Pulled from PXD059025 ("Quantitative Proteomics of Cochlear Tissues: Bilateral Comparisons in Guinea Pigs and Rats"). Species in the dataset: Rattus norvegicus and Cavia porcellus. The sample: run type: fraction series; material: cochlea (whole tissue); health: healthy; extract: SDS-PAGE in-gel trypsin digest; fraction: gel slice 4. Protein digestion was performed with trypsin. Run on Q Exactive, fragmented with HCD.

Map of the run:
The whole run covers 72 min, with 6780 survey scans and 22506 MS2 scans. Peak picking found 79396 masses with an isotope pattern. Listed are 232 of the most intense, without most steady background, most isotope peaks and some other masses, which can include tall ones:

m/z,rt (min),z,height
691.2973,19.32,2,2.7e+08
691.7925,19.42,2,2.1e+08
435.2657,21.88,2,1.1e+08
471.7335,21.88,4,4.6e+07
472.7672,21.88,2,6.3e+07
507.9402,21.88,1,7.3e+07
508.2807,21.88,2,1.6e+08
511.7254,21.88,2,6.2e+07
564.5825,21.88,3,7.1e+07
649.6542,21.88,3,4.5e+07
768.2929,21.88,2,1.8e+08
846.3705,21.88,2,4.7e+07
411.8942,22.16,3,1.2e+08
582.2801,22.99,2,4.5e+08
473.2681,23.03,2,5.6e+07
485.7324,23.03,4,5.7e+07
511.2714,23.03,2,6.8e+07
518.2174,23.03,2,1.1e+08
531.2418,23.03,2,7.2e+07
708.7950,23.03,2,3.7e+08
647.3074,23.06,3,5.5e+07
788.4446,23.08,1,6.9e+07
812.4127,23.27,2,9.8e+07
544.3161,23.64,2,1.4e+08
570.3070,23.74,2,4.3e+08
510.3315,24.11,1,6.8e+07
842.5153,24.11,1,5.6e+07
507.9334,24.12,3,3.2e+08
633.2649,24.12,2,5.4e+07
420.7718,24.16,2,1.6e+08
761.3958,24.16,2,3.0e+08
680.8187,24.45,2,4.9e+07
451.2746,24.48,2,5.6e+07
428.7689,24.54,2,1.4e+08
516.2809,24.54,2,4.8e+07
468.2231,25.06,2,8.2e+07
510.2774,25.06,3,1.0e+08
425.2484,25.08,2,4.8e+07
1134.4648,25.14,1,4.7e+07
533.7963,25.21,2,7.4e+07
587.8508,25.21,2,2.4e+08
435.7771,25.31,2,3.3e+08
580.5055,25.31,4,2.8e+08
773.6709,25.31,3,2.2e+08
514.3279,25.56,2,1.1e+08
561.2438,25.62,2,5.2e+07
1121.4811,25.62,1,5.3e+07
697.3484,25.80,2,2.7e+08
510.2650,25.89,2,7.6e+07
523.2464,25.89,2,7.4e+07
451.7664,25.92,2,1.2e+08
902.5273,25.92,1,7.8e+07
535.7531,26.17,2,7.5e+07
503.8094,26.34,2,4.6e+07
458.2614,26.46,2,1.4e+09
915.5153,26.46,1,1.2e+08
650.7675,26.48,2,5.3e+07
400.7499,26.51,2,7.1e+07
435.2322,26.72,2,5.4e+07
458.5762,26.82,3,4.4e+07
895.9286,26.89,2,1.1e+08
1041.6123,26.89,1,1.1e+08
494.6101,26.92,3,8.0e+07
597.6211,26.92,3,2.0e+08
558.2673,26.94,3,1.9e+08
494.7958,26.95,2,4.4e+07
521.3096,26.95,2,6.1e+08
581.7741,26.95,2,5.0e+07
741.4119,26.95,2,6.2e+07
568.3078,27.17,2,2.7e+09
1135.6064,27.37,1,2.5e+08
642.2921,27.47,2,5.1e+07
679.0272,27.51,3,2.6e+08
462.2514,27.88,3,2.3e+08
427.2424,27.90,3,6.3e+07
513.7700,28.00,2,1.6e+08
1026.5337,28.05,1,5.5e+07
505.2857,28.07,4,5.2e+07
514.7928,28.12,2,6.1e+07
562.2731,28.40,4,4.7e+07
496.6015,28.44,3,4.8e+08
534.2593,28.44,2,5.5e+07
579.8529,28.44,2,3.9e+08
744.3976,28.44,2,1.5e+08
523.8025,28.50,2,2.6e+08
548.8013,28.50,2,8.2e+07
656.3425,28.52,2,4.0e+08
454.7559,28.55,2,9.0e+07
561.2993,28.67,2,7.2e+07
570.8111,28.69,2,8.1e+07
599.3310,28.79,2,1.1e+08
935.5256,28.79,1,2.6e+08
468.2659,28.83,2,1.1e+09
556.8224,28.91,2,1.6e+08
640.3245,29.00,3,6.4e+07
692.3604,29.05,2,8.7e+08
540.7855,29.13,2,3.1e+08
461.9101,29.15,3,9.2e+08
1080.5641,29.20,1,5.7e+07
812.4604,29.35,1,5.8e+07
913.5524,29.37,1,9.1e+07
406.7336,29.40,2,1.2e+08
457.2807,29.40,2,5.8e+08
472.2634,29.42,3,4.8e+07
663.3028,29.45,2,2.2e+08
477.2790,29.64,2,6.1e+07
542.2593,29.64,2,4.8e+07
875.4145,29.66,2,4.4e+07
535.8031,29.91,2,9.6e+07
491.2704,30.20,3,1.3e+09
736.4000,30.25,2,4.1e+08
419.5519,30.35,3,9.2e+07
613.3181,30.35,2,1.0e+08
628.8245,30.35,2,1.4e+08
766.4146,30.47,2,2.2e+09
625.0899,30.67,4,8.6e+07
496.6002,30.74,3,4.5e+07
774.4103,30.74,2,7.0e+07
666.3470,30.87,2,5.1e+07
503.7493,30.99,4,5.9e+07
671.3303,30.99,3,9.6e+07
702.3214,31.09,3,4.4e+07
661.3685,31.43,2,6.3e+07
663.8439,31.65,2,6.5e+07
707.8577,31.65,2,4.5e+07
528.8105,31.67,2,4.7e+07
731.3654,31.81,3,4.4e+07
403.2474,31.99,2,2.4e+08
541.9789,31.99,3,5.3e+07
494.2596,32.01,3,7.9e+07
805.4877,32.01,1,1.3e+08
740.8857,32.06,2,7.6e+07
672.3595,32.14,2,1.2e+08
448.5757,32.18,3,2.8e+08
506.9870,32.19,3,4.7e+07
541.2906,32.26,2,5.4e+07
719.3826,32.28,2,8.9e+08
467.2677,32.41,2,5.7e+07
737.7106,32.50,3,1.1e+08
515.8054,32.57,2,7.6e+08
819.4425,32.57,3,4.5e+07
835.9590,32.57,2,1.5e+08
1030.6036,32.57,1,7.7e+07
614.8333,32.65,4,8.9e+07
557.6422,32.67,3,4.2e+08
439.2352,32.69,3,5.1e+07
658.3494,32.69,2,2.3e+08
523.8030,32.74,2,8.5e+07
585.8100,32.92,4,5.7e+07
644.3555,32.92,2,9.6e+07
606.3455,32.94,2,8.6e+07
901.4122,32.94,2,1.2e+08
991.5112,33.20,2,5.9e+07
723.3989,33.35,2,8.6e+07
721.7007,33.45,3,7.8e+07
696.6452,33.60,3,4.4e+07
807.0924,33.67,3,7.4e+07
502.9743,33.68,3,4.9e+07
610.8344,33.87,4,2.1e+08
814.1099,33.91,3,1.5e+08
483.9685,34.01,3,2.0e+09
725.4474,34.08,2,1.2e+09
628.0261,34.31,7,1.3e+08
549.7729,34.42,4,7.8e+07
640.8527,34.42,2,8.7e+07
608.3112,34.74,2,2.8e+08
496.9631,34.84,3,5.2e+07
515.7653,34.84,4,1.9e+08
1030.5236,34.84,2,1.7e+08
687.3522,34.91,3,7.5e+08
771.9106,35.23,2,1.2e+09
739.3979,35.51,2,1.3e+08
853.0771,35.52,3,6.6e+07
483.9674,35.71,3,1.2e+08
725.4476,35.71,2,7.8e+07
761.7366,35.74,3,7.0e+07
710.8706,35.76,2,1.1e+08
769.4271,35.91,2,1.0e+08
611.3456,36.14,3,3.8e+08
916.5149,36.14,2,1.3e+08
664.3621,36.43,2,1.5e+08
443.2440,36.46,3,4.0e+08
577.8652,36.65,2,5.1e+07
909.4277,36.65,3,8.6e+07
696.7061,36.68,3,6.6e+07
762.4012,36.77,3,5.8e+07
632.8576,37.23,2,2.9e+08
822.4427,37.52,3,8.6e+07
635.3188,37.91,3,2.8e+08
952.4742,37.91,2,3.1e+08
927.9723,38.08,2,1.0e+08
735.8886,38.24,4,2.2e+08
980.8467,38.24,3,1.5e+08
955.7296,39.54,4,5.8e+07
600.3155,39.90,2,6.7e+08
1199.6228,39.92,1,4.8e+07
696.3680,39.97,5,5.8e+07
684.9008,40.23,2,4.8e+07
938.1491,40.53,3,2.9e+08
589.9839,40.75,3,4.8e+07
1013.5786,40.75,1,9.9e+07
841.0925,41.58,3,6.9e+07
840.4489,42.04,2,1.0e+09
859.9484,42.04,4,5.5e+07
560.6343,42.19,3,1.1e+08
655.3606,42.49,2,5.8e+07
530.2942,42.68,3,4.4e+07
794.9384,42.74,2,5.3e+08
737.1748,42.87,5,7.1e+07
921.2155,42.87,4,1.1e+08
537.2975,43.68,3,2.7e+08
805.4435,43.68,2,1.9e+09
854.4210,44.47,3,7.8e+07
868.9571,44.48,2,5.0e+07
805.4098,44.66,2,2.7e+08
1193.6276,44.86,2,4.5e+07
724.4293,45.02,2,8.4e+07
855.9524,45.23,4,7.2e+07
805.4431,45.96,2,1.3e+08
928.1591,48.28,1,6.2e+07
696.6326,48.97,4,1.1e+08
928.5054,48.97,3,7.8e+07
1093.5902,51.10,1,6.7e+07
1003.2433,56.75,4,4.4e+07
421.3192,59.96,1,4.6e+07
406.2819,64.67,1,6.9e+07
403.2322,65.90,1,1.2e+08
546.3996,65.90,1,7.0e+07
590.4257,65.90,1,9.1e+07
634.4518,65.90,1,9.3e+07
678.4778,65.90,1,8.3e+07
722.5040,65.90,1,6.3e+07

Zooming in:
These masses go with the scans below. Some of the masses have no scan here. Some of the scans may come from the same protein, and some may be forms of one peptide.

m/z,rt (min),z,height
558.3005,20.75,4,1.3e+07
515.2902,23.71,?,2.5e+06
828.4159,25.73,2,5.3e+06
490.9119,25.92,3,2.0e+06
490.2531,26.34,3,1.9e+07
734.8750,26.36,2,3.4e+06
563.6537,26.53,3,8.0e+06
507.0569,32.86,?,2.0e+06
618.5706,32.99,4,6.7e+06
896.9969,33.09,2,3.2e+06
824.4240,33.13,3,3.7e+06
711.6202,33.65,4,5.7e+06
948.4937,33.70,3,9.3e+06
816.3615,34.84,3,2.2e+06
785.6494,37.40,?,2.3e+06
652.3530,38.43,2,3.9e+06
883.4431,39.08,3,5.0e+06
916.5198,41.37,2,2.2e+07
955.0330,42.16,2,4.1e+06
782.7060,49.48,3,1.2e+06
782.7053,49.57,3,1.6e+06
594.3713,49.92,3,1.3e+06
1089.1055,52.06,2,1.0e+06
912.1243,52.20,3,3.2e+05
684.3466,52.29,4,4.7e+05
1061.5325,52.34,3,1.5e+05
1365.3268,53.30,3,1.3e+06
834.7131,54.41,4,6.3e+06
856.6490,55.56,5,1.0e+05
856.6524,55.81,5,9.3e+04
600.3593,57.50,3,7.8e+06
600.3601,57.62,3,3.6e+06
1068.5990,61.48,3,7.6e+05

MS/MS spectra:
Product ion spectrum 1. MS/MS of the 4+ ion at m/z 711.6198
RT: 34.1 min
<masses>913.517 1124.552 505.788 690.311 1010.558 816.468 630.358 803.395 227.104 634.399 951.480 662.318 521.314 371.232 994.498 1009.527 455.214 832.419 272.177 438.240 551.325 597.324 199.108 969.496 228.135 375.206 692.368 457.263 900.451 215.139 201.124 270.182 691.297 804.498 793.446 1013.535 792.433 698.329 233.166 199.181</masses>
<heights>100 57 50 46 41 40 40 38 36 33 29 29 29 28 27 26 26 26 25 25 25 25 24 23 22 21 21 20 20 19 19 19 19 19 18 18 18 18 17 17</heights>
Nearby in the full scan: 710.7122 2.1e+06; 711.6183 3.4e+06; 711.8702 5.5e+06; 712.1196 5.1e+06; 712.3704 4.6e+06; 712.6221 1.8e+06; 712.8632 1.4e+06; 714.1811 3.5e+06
Assignments:
y5 634.399
b9-H2O 951.480
y4 521.314
b3 371.232
b5 597.324
b9 969.496
y7 804.498
Call: KIEPELDGSAAVTSHDSSTNGLINFIK
P(correct): 0.60
Alternative assignments: other 0.40
From: Glucose-6-phosphate isomerase (GPI, H0VCM3), if the peptide is right

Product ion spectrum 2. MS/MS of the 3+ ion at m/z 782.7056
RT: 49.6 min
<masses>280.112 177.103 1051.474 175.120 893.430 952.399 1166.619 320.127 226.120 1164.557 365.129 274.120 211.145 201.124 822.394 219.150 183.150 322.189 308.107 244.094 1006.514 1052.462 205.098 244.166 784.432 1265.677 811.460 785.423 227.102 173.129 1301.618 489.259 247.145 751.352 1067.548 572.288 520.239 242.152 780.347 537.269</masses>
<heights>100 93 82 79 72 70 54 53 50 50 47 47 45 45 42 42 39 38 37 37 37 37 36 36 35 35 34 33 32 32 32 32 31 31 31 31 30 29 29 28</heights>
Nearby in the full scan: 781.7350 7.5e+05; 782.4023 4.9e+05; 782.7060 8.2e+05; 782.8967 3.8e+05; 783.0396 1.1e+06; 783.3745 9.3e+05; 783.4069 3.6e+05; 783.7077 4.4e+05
Assignments:
a2 177.103
y9 1051.474
y8 952.399
y10 1164.557
b3 365.129
int(LAH) 322.189
b2 205.098
y11 1301.618
y4-NH3 520.239
y4 537.269
Call: GFC[Carbamidomethyl]FVSYLAHLVGDQDQFDK
P(correct): 0.90
From: Aminopeptidase B (RNPEP, A0A286XLG9)

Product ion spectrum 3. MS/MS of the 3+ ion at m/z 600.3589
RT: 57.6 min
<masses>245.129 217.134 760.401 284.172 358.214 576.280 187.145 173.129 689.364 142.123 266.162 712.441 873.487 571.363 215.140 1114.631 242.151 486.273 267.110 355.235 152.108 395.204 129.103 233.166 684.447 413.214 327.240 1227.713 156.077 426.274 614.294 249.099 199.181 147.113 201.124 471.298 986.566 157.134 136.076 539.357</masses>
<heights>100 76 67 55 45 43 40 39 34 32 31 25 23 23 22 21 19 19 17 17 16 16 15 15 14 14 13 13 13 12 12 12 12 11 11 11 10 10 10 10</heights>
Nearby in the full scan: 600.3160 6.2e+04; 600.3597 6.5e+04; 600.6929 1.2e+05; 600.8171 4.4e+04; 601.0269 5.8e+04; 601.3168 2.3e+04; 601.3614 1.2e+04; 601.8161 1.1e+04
Assignments:
y6 760.401
y2 284.172
int(PFI) 358.214
y4 576.280
a2 187.145
y5 689.364
y2-H2O 266.162
y7 873.487
b2 215.140
y10 1114.631
int(LGA) 242.151
int(ILGA) 355.235
y3-H2O 395.204
y1-H2O 129.103
y3 413.214
y11 1227.713
y1 147.113
int(PFIL) 471.298
y8 986.566
imm Y 136.076
Call: LTPFILGALIALYEHK
P(correct): 0.99
From: Glucose-6-phosphate isomerase (GPI, H0VCM3)

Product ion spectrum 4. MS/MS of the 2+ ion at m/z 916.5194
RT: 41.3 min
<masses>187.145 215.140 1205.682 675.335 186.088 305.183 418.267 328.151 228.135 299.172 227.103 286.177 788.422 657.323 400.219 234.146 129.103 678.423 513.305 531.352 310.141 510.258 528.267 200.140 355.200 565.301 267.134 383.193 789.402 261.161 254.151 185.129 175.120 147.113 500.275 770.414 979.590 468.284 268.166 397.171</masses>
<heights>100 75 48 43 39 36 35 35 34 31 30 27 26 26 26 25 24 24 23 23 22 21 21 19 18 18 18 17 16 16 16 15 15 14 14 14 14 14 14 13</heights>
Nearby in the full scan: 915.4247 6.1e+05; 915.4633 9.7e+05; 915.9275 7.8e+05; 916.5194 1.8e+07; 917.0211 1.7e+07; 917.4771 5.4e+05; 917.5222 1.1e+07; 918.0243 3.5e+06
Assignments:
a2 187.145
b2 215.140
y11 1205.682
int(PETSLF) 675.335
int(AN) 186.088
y3 305.183
y4 418.267
int(PET) 328.151
int(NL) 228.135
int(LAN) 299.172
int(PE) 227.103
b3 286.177
b4 400.219
y2 234.146
y1-H2O 129.103
y6 678.423
b5 513.305
y5 531.352
int(PET-H2O) 310.141
int(PETSL) 528.267
int(NL-CO) 200.140
b4-NH3 383.193
int(LF) 261.161
int(LA) 185.129
y1 147.113
y9 979.590
b3-H2O 268.166
Call: TLANLNPETSLFIIASK
P(correct): 0.99
From: Glucose-6-phosphate isomerase (GPI, H0VCM3)

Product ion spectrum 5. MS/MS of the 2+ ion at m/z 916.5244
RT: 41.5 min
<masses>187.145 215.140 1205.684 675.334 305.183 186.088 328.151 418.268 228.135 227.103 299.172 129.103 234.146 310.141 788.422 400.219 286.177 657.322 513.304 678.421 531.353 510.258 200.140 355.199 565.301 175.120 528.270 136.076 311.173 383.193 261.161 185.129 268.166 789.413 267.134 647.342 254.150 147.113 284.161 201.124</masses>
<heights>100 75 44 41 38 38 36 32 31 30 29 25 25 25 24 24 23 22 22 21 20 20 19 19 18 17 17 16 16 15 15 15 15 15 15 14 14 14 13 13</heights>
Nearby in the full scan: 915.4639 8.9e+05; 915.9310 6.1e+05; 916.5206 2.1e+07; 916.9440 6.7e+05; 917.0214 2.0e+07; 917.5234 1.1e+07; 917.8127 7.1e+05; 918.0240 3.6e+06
Same precursor as scan 4 and at about the same time. Recurring here: scan 4's b5, y1, y2, y3, y4, y5, y6 and y11.
Assignments:
a2 187.145
b2 215.140
y11 1205.684
int(PETSLF) 675.334
y3 305.183
int(AN) 186.088
int(PET) 328.151
y4 418.268
int(NL) 228.135
int(PE) 227.103
int(LAN) 299.172
y1-H2O 129.103
y2 234.146
int(PET-H2O) 310.141
b4 400.219
b3 286.177
b5 513.304
y6 678.421
y5 531.353
int(NL-CO) 200.140
int(PETSL) 528.270
b4-NH3 383.193
int(LF) 261.161
int(LA) 185.129
b3-H2O 268.166
y1 147.113
int(SL) 201.124
Call: TLANLNPETSLFIIASK
P(correct): 0.99
From: Glucose-6-phosphate isomerase (GPI, H0VCM3)

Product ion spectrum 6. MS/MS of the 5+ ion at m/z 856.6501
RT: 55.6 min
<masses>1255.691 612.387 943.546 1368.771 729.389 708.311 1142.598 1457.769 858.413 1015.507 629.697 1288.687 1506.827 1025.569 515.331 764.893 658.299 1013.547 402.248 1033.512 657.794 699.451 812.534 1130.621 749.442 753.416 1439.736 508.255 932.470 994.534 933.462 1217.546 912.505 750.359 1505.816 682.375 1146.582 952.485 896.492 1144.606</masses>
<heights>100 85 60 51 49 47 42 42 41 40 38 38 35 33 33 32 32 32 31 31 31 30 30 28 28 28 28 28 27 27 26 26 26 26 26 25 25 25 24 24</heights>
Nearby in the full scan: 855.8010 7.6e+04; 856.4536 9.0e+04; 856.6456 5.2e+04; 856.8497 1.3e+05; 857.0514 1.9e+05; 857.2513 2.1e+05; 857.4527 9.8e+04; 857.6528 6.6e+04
Assignments:
y11 1255.691
y6 612.387
y17^2+ 943.546
y12 1368.771
b12^2+ 708.311
y10 1142.598
y13 isotope 1506.827
y5 515.331
y9 1013.547
y7 749.442
y13^2+ 753.416
y8 912.505
y13 1505.816
Call: TPPNFQSHDYVELAFEQQVYPIAVHILETYHPGAVIR
P(correct): 0.90
From: F-box and leucine rich repeat protein 4 (FBXL4, A0A286X7F6)

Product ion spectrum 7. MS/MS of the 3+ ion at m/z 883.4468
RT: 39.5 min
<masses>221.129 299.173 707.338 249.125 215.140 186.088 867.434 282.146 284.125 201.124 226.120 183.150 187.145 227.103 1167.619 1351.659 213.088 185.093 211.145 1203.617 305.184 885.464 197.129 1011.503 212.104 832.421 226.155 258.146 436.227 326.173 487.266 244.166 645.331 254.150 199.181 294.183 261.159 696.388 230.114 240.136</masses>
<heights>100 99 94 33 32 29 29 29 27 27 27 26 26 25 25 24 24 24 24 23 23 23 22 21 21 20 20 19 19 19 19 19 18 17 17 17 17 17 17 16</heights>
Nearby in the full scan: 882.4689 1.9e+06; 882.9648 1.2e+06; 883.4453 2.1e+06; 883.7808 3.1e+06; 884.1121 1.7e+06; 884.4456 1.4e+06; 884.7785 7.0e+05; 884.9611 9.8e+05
Assignments:
a2 221.129
b2 249.125
y2-NH3 201.124
y3 305.184
y8 1011.503
y4 436.227
Call: TFTTQETITNAETAKEWFLMSAK
P(correct): 0.60
Alternative assignments: other 0.40
From: Glucose-6-phosphate isomerase (GPI, H0VCM3), if the peptide is right

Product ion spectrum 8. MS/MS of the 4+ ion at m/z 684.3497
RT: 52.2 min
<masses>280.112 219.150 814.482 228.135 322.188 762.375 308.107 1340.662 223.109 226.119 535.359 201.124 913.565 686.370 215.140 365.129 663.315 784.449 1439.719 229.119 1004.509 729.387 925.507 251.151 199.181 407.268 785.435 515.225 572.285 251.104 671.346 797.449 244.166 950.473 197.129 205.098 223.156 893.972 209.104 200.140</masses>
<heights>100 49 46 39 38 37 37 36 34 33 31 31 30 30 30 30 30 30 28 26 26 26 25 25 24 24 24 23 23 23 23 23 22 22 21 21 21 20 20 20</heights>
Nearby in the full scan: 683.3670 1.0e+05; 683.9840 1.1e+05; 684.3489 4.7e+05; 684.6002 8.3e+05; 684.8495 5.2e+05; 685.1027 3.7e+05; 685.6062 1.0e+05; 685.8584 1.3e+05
Compared with scan 2, this peptide measures about 388.27 Da heavier. Shared peaks include that scan's b2 and b3. Moved by the same mass: scan 2's y8 to 1340.662 (y11 here), y9 to 1439.719 (y12 here).
Assignments:
y11 1340.662
y4 535.359
b3 365.129
y12 1439.719
y7 925.507
y3 407.268
y6 797.449
b2 205.098
Call: GFC[Carbamidomethyl]FVSYLAHLVGDQDQFDKFLK
P(correct): 0.90
From: Aminopeptidase B (RNPEP, A0A286XLG9)

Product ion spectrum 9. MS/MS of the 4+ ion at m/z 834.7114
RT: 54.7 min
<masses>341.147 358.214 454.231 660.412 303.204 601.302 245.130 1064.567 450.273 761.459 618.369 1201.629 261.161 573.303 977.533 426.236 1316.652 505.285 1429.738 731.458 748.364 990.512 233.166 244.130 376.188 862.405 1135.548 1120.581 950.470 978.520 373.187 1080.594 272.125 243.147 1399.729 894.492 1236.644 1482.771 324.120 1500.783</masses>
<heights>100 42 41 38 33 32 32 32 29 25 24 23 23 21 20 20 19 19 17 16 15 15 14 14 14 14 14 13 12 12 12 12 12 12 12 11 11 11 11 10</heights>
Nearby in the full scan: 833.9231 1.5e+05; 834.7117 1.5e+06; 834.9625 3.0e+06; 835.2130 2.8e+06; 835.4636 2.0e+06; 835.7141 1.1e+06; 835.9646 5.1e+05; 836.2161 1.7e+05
Assignments:
b10 1201.629
b11 1316.652
b12 1429.738
y9 1080.594
Call: VLDELTLC[Carbamidomethyl]RTDLEIQLETLSEELAYLKK
P(correct): 0.60
Alternative assignments: other 0.40

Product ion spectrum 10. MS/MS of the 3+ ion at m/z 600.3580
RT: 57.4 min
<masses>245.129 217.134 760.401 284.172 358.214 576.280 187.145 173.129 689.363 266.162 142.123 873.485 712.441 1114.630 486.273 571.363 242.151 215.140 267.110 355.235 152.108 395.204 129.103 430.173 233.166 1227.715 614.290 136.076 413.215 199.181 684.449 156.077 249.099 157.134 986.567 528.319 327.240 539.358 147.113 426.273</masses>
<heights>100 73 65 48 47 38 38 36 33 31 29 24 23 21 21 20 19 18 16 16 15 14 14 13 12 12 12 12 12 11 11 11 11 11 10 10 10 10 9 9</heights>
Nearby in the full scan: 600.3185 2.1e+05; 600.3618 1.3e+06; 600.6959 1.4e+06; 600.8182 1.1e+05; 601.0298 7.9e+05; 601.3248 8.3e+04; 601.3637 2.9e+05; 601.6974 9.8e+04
The same precursor as scan 3 and at about the same time. Shared peaks include that scan's y3, y4, y5, y6, y7, y8, y10 and y11.
Assignments:
y6 760.401
y2 284.172
int(PFI) 358.214
y4 576.280
a2 187.145
y5 689.363
y2-H2O 266.162
y7 873.485
y10 1114.630
int(LGA) 242.151
b2 215.140
int(ILGA) 355.235
y3-H2O 395.204
y1-H2O 129.103
int(YEH) 430.173
y11 1227.715
imm Y 136.076
y3 413.215
y8 986.567
int(PFILG) 528.319
y1 147.113
Call: LTPFILGALIALYEHK
P(correct): 0.99
From: Glucose-6-phosphate isomerase (GPI, H0VCM3)

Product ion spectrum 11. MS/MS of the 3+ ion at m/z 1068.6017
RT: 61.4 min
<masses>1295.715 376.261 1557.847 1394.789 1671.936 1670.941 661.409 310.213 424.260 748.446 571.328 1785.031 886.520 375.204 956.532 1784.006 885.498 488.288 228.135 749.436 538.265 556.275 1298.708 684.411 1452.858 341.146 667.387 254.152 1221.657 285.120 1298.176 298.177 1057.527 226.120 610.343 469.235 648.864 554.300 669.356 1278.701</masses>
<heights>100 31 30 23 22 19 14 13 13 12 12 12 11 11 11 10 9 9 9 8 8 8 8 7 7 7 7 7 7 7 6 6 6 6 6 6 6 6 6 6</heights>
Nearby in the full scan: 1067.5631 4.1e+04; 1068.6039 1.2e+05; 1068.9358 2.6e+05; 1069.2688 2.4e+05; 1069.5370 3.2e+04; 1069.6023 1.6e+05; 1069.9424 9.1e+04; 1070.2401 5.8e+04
Assignments:
y11 1295.715
y13 1557.847
y12 1394.789
y14 isotope 1671.936
y14 1670.941
y5 661.409
int(PVL) 310.213
int(PVLN) 424.260
y6 748.446
int(PVLNF) 571.328
int(LNF) 375.204
y8 956.532
y15 1784.006
y7 885.498
int(LNFL) 488.288
int(LN) 228.135
b7-H2O 556.275
int(PVLNFL) 684.411
int(SPL) 298.177
b6-H2O 469.235
b8-H2O 669.356
y11-NH3 1278.701
Call: LGSSAASLYPVLNFLLYVPELAHSPLYIR
P(correct): 0.90
From: Phosphatidylinositol glycan anchor biosynthesis class S (PIGS, H0VSQ3)

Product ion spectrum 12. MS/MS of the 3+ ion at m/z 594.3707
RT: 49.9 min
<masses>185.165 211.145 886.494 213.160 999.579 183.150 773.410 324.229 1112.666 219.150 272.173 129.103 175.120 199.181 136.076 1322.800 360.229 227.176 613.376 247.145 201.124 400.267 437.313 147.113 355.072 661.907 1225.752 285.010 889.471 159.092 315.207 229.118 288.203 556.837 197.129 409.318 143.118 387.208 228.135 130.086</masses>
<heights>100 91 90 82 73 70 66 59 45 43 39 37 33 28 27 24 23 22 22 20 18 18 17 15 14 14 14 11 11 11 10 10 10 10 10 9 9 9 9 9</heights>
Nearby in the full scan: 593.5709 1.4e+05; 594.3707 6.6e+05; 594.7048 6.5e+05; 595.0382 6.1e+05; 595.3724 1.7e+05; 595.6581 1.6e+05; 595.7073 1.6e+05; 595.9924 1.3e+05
Assignments:
a2 185.165
int(PL) 211.145
y7 886.494
b2 213.160
y8 999.579
int(PL-CO) 183.150
y6 773.410
int(PLL) 324.229
y9 1112.666
int(VF-CO) 219.150
y2 272.173
y1 175.120
int(LL-CO) 199.181
y11 1322.800
b3 360.229
int(LL) 227.176
y5 613.376
int(VF) 247.145
y3 400.267
int(PLLL) 437.313
y11^2+ 661.907
y10 1225.752
y9^2+ 556.837
int(VP) 197.129
y6^2+ 387.208
Call: LVFVPLLLLC[Carbamidomethyl]NVKPR
P(correct): 0.99
From: Solute carrier family 29 member 1 (Augustine blood group) (SLC29A1, H0V4R7)

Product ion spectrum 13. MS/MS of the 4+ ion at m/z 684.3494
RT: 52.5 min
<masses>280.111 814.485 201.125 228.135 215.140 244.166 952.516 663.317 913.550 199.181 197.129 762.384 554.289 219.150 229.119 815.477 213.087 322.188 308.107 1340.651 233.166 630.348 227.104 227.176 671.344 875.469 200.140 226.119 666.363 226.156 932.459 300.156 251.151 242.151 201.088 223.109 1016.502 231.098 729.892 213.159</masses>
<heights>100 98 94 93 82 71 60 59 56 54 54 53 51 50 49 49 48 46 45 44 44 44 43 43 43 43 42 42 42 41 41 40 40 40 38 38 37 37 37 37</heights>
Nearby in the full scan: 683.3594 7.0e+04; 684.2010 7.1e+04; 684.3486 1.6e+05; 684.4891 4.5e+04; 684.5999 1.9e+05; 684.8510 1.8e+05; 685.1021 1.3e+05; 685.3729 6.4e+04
Assignments:
y11 1340.651
Call: GFC[Carbamidomethyl]FVSYLAHLVGDQDQFDKFLK
P(correct): 0.60
Alternative assignments: other 0.40
From: Aminopeptidase B (RNPEP, A0A286XLG9), if the peptide is right

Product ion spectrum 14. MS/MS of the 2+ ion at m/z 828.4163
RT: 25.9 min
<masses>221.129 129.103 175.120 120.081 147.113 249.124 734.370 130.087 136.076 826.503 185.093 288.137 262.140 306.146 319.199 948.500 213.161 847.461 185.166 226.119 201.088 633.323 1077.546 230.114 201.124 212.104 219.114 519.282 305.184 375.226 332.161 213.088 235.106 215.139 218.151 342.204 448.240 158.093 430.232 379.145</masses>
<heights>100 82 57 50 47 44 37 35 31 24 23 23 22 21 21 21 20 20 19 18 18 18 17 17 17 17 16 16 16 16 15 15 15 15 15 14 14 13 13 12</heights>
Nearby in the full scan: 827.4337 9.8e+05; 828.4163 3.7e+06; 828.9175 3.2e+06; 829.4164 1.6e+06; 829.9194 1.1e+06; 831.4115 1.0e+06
Assignments:
a2 221.129
y1-H2O 129.103
imm F 120.081
y1 147.113
b2 249.124
y7 734.370
y1-NH3 130.087
y3 319.199
y9 948.500
y8 847.461
int(AE) 201.088
y6 633.323
y10 1077.546
int(TQ) 230.114
y2-NH3 201.124
int(TQ-H2O) 212.104
y5 519.282
b3-H2O 332.161
int(TI) 215.139
y2 218.151
y4 448.240
y4-H2O 430.232
Call: TFTTQETITNAETAK
P(correct): 0.99
From: Glucose-6-phosphate isomerase (GPI, H0VCM3)

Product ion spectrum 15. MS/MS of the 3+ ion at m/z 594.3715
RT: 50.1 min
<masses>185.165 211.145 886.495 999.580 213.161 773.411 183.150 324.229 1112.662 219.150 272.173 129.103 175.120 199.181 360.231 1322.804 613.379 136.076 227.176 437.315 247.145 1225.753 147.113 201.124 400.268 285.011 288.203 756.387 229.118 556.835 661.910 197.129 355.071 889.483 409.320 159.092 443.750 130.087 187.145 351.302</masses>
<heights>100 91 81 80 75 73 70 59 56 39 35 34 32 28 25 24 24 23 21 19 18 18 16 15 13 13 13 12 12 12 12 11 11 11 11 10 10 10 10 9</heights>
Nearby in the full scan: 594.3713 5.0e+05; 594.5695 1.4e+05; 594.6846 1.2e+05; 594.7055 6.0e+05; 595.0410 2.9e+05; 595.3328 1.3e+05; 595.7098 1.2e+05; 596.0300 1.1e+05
Same precursor as scan 12 and at about the same time. The peaks in common include that scan's y6, y7, y8, y9, y9^2+, y10, y11 and y11^2+.
Assignments:
a2 185.165
int(PL) 211.145
y7 886.495
y8 999.580
b2 213.161
y6 773.411
int(PL-CO) 183.150
int(PLL) 324.229
y9 1112.662
int(VF-CO) 219.150
y2 272.173
y1 175.120
int(LL-CO) 199.181
b3 360.231
y11 1322.804
y5 613.379
int(LL) 227.176
int(PLLL) 437.315
int(VF) 247.145
y10 1225.753
y3 400.268
y6-NH3 756.387
y9^2+ 556.835
y11^2+ 661.910
int(VP) 197.129
y7^2+ 443.750
Call: LVFVPLLLLC[Carbamidomethyl]NVKPR
P(correct): 0.99
From: Solute carrier family 29 member 1 (Augustine blood group) (SLC29A1, H0V4R7)

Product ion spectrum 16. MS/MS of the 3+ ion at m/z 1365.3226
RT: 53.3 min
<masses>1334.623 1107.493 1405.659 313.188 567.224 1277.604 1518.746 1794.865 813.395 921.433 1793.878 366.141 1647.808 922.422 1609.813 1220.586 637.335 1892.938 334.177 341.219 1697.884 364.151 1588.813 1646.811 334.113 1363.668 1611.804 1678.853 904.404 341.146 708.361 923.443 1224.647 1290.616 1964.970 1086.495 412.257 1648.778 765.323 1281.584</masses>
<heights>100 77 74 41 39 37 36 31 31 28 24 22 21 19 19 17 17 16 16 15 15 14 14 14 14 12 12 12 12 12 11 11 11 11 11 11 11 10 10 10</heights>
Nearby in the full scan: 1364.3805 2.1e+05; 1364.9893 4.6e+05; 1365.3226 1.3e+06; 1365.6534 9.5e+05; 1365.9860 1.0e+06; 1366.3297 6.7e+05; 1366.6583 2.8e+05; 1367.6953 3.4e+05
Assignments: no assignments
Call: unknown
A peptide near this m/z would explain some peaks: VYAEADSQENADSLAHEVSLAVFQLAGGIGERPTPSFC[Carbamidomethyl]G, 3+, precursor 1364.99. Ions: b3 334.177, y5 567.224, y7 765.323, y10 1107.493, y13 1334.623, y14 1405.659, y15 1518.746, y18 1892.938

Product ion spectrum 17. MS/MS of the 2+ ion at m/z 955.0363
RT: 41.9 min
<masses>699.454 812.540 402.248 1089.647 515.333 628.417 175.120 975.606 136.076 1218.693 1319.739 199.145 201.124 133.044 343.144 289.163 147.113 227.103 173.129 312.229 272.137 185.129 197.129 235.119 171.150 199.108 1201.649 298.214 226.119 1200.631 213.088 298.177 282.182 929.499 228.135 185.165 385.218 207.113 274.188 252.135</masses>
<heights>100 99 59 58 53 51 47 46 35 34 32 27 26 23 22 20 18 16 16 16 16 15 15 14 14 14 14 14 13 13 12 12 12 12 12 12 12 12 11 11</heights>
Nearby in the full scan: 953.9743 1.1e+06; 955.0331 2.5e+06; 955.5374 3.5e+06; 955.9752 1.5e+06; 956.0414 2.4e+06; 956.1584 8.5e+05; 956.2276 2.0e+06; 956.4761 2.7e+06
Assignments: no assignments
Call: none found

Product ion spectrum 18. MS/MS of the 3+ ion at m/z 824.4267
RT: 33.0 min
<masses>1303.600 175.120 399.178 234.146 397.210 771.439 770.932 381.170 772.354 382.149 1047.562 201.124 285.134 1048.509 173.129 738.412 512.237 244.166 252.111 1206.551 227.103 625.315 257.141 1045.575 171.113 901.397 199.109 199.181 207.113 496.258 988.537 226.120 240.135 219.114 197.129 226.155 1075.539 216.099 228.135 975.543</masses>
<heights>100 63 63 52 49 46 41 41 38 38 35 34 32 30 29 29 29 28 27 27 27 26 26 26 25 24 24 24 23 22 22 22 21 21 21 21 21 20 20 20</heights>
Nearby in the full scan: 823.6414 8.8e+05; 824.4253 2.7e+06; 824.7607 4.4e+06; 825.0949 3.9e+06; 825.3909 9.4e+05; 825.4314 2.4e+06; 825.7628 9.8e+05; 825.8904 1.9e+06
Assignments:
b3 399.178
y2 234.146
y3 397.210
b3-H2O 381.170
b3-NH3 382.149
y6 738.412
y4 512.237
y5 625.315
y9 1045.575
y3^2+ 199.109
y8 988.537
Call: FNHFSLTLNTNHGHILLDYSK
P(correct): 0.90
From: Glucose-6-phosphate isomerase (GPI, H0VCM3)

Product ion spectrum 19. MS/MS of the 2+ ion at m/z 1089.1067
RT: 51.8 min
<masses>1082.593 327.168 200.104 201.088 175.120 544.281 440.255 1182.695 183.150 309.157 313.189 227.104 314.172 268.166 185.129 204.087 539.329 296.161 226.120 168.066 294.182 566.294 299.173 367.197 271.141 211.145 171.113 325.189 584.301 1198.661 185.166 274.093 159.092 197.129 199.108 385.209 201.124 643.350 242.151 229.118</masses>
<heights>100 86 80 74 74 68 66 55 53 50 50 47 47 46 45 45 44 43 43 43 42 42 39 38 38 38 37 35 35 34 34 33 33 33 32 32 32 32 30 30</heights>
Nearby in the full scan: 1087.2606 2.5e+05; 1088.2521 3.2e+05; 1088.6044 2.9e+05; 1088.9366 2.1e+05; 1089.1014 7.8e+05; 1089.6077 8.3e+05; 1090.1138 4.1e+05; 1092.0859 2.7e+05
Assignments:
y9 1082.593
int(PTQ) 327.168
b2 201.088
y4 544.281
int(PTQL) 440.255
int(PTQ-H2O) 309.157
int(LAQ) 313.189
b3 314.172
b3-H2O 296.161
y2 294.182
b6-H2O 566.294
int(QAV) 299.173
b4-H2O 367.197
int(AQA) 271.141
b6 584.301
b4 385.209
y5 643.350
Call: EALAQAVLAEVPTQLVSYFK
P(correct): 0.90
From: Copine-1 (CPNE1, H0WB17)

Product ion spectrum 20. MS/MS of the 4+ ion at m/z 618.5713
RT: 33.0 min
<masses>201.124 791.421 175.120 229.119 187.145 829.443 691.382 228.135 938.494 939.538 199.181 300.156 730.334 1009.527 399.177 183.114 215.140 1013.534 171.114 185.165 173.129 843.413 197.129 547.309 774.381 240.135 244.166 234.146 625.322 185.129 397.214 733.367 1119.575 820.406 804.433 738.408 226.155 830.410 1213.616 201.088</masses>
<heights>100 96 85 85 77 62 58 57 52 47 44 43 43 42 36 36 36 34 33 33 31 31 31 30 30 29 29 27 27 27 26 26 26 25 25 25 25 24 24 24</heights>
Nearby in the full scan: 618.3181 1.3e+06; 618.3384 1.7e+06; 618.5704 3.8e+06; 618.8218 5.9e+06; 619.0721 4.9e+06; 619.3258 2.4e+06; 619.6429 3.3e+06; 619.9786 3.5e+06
The same neutral mass as scan 18, at another charge and at about the same time. Shared peaks include scan 18's b3, y2, y3, y5 and y6.
Assignments:
b3 399.177
y2 234.146
y5 625.322
y3 397.214
b13-H2O^2+ 733.367
b19^2+ 1119.575
y14-NH3^2+ 804.433
y6 738.408
Call: FNHFSLTLNTNHGHILLDYSK
P(correct): 0.90
From: Glucose-6-phosphate isomerase (GPI, H0VCM3)

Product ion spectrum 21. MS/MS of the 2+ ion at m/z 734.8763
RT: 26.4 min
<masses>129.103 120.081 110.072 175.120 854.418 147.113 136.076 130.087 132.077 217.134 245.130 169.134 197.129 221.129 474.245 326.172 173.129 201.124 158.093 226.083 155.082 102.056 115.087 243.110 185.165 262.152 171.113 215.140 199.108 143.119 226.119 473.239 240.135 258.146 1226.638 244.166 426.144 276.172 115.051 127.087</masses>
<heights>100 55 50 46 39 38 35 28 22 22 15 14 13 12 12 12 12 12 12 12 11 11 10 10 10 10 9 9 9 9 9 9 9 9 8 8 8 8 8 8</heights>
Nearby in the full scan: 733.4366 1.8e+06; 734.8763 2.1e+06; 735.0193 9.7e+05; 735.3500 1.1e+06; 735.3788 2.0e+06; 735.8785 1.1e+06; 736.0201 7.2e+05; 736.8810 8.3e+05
Assignments:
imm F 120.081
y1 175.120
y7 854.418
imm Y 136.076
y1-NH3 158.093
b2-NH3 226.083
b2 243.110
y10 1226.638
Call: NQPFKPYNFSAR
P(correct): 0.90
From: Phenylalanine--tRNA ligase alpha subunit (FARSA, H0UUQ7)

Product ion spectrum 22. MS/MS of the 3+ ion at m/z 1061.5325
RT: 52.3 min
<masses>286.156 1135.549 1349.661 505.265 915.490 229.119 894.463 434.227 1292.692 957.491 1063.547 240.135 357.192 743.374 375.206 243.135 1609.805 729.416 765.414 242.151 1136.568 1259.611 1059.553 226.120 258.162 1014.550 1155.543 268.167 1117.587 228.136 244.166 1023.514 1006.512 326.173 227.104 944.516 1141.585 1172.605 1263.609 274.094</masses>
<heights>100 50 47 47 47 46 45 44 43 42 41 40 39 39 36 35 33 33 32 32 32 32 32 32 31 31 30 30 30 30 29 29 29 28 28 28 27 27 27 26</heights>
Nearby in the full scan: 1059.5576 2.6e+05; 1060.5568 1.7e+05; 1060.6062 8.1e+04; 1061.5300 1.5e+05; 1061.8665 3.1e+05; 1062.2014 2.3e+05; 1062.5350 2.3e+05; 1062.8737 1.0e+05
Assignments:
b2 286.156
y5 505.265
y8 894.463
y4 434.227
y12 1292.692
b3 357.192
y7 765.414
y10 1136.568
a2 258.162
b10 1155.543
y9 1023.514
Call: VWAEPC[Carbamidomethyl]VIEAAREEYSGVIEEFLATGEK
P(correct): 0.90
From: Aminopeptidase B (RNPEP, A0A286XLG9)

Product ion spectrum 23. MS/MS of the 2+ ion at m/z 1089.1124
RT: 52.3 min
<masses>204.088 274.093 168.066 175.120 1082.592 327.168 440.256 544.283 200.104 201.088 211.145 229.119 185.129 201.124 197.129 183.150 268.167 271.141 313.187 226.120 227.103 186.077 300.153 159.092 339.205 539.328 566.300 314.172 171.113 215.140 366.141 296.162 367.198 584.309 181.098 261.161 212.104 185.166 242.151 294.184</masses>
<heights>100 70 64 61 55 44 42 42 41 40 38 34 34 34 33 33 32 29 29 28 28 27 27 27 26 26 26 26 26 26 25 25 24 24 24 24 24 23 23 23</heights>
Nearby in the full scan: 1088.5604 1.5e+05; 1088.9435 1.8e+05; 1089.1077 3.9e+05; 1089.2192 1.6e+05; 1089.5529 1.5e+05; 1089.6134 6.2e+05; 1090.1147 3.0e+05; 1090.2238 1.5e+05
Same precursor as scan 19 and at about the same time. The peaks in common include that scan's b2, b3, b6, y2, y4 and y9.
Assignments:
y9 1082.592
int(PTQ) 327.168
int(PTQL) 440.256
y4 544.283
b2 201.088
int(AQA) 271.141
int(LAQ) 313.187
b6-H2O 566.300
b3 314.172
b3-H2O 296.162
b4-H2O 367.198
b6 584.309
y2 294.184
Call: EALAQAVLAEVPTQLVSYFK
P(correct): 0.90
From: Copine-1 (CPNE1, H0WB17)

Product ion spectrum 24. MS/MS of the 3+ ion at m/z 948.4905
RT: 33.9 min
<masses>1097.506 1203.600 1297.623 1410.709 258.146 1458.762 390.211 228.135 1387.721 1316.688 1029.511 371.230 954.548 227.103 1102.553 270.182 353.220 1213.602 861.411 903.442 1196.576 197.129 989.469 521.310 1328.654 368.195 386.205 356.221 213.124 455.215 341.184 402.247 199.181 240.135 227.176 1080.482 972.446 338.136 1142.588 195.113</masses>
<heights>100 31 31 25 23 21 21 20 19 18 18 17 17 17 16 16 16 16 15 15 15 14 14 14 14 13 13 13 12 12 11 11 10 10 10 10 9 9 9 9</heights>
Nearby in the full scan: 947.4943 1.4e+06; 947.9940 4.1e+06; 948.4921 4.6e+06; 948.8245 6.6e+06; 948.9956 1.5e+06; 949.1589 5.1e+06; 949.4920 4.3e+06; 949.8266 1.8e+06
Assignments:
b3 371.230
b3-H2O 353.220
y4 521.310
Call: KIEPELDGSAAVTSHDSSTNGLINFIK
P(correct): 0.60
Alternative assignments: other 0.40
From: Glucose-6-phosphate isomerase (GPI, H0VCM3), if the peptide is right
Likely co-fragmented peptide: VQSAVITVPAYFNDSQR, 2+, precursor 948.00. Ions: b2 228.135, b4 386.205, y3 390.211, y9 1097.506, y10 1196.576, y11 1297.623, y12 1410.709

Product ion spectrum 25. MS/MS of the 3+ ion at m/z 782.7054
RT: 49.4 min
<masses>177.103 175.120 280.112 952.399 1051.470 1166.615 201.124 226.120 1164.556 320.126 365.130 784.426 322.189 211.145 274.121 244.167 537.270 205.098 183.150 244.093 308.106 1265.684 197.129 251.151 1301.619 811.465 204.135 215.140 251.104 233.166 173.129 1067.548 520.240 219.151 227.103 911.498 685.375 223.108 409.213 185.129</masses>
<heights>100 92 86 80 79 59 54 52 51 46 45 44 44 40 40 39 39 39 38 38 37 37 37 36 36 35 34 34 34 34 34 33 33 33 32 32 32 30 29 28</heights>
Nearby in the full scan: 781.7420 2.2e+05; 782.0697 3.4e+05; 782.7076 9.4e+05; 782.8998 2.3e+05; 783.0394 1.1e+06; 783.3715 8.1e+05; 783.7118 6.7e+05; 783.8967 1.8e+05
The same precursor as scan 2 and at about the same time. The peaks in common include that scan's b2, b3, y4, y8, y9, y10 and y11.
Assignments:
a2 177.103
y8 952.399
y9 1051.470
y10 1164.556
b3 365.130
int(LAH) 322.189
y4 537.270
b2 205.098
y11 1301.619
y4-NH3 520.240
y3 409.213
Call: GFC[Carbamidomethyl]FVSYLAHLVGDQDQFDK
P(correct): 0.90
From: Aminopeptidase B (RNPEP, A0A286XLG9)

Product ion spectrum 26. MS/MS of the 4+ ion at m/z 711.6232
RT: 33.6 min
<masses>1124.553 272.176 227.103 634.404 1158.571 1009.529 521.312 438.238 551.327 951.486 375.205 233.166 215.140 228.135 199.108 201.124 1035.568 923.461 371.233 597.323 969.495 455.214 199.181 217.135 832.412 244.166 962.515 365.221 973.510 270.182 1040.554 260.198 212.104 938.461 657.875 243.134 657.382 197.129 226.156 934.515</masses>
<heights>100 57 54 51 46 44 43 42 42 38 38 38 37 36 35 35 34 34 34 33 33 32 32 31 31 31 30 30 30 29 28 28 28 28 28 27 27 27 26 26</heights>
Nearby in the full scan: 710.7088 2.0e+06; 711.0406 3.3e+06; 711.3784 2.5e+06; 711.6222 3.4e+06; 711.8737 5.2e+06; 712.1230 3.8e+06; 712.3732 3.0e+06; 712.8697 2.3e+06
Assignments:
y5 634.404
y4 521.312
b9-H2O 951.486
b3 371.233
b5 597.323
b9 969.495
y2 260.198
Call: KIEPELDGSAAVTSHDSSTNGLINFIK
P(correct): 0.60
Alternative assignments: other 0.40
From: Glucose-6-phosphate isomerase (GPI, H0VCM3), if the peptide is right

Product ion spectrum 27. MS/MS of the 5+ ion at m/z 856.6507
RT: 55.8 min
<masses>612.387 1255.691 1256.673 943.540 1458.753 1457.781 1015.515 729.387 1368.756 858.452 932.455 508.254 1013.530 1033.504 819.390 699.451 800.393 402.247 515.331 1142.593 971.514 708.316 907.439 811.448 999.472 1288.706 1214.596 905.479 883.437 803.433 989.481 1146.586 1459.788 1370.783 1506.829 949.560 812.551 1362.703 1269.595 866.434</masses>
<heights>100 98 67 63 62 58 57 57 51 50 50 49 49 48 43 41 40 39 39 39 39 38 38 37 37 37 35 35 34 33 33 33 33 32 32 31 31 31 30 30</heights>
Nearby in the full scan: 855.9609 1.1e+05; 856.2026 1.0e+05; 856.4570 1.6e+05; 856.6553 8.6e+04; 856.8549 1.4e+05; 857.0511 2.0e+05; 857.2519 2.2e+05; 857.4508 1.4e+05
Same precursor as scan 6 and at about the same time. The peaks in common include scan 6's b12^2+, y5, y6, y10, y11, y12 and y17^2+.
Assignments:
y6 612.387
y11 1255.691
y17^2+ 943.540
y12 1368.756
y5 515.331
y10 1142.593
b12^2+ 708.316
Call: TPPNFQSHDYVELAFEQQVYPIAVHILETYHPGAVIR
P(correct): 0.60
Alternative assignments: other 0.40
From: F-box and leucine rich repeat protein 4 (FBXL4, A0A286X7F6), if the peptide is right

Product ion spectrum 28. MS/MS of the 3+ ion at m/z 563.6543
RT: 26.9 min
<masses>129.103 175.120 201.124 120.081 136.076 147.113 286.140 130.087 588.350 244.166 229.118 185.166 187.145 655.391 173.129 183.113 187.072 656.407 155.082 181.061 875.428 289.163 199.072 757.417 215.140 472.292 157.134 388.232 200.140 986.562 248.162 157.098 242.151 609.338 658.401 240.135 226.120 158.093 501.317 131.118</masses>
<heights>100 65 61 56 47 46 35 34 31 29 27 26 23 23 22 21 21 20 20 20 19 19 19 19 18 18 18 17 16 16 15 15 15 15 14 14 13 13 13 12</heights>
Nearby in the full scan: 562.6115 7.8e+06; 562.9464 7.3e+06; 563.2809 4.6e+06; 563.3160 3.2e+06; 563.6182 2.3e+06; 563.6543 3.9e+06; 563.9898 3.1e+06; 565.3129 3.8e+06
Assignments: no assignments
Call: no peptide assigned

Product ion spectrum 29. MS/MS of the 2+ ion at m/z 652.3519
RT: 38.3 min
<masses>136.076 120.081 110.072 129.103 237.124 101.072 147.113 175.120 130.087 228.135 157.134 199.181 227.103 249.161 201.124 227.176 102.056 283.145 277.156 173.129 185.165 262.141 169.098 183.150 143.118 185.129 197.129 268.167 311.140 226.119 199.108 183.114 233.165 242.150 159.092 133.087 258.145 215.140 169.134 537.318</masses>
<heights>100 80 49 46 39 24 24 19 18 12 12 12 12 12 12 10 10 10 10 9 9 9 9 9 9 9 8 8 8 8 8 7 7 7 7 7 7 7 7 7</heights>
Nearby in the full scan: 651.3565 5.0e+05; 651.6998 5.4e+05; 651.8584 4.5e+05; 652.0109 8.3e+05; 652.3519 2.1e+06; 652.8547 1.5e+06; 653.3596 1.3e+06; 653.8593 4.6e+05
Assignments:
imm Y 136.076
imm F 120.081
y1-H2O 129.103
a2 237.124
imm Q 101.072
y1 147.113
y1-NH3 130.087
y2 262.141
Call: TYQLIYFLDK
P(correct): 0.60
Alternative assignments: other 0.40
From: Aminopeptidase B (RNPEP, A0A286XLG9), if the peptide is right

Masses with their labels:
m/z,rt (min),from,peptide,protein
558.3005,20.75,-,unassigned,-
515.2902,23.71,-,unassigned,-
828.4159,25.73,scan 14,TFTTQETITNAETAK,GPI
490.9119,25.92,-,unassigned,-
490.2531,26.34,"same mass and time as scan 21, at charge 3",NQPFKPYNFSAR,FARSA
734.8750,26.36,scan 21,NQPFKPYNFSAR,FARSA
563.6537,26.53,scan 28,unassigned,-
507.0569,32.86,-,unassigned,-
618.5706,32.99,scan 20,FNHFSLTLNTNHGHILLDYSK,GPI
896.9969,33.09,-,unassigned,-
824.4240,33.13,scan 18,FNHFSLTLNTNHGHILLDYSK,GPI
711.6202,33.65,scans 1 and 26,KIEPELDGSAAVTSHDSSTNGLINFIK (uncertain),"GPI, if the peptide is right"
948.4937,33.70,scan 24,KIEPELDGSAAVTSHDSSTNGLINFIK (uncertain),"GPI, if the peptide is right"
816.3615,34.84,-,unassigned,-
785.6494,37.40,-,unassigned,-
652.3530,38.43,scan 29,TYQLIYFLDK (uncertain),"RNPEP, if the peptide is right"
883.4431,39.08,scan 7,TFTTQETITNAETAKEWFLMSAK (uncertain),"GPI, if the peptide is right"
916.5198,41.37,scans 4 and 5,TLANLNPETSLFIIASK,GPI
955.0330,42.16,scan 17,unassigned,-
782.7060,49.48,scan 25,GFC[Carbamidomethyl]FVSYLAHLVGDQDQFDK,RNPEP
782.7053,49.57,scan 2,GFC[Carbamidomethyl]FVSYLAHLVGDQDQFDK,RNPEP
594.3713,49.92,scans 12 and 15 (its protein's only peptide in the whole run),LVFVPLLLLC[Carbamidomethyl]NVKPR,SLC29A1 (rests on one peptide)
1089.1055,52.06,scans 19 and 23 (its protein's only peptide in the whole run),EALAQAVLAEVPTQLVSYFK,CPNE1 (rests on one peptide)
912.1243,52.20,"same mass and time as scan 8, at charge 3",GFC[Carbamidomethyl]FVSYLAHLVGDQDQFDKFLK,RNPEP
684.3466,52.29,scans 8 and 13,GFC[Carbamidomethyl]FVSYLAHLVGDQDQFDKFLK,RNPEP
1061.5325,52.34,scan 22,VWAEPC[Carbamidomethyl]VIEAAREEYSGVIEEFLATGEK,RNPEP
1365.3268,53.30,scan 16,unassigned,-
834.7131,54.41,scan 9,VLDELTLC[Carbamidomethyl]RTDLEIQLETLSEELAYLKK (uncertain),-
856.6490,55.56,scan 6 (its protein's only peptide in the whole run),TPPNFQSHDYVELAFEQQVYPIAVHILETYHPGAVIR,FBXL4 (rests on one peptide)
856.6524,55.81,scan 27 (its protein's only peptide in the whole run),TPPNFQSHDYVELAFEQQVYPIAVHILETYHPGAVIR (uncertain),"FBXL4, if the peptide is right (rests on one peptide)"
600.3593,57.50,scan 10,LTPFILGALIALYEHK,GPI
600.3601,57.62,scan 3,LTPFILGALIALYEHK,GPI
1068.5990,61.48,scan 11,LGSSAASLYPVLNFLLYVPELAHSPLYIR,PIGS

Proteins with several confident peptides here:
- Scans 2, 8, 22 and 25: 3 peptides of Aminopeptidase B (RNPEP, A0A286XLG9). These scans cover residues 250-277 and 418-440 of its 651 residues. Scans 13 and 29 may belong here too.
- Scans 3, 4, 5, 10, 14, 18 and 20: 4 peptides of Glucose-6-phosphate isomerase (GPI, H0VCM3). These scans cover residues 37-57, 195-226 and 482-497 of its 558 residues. Scans 1, 7, 24 and 26 may belong here too.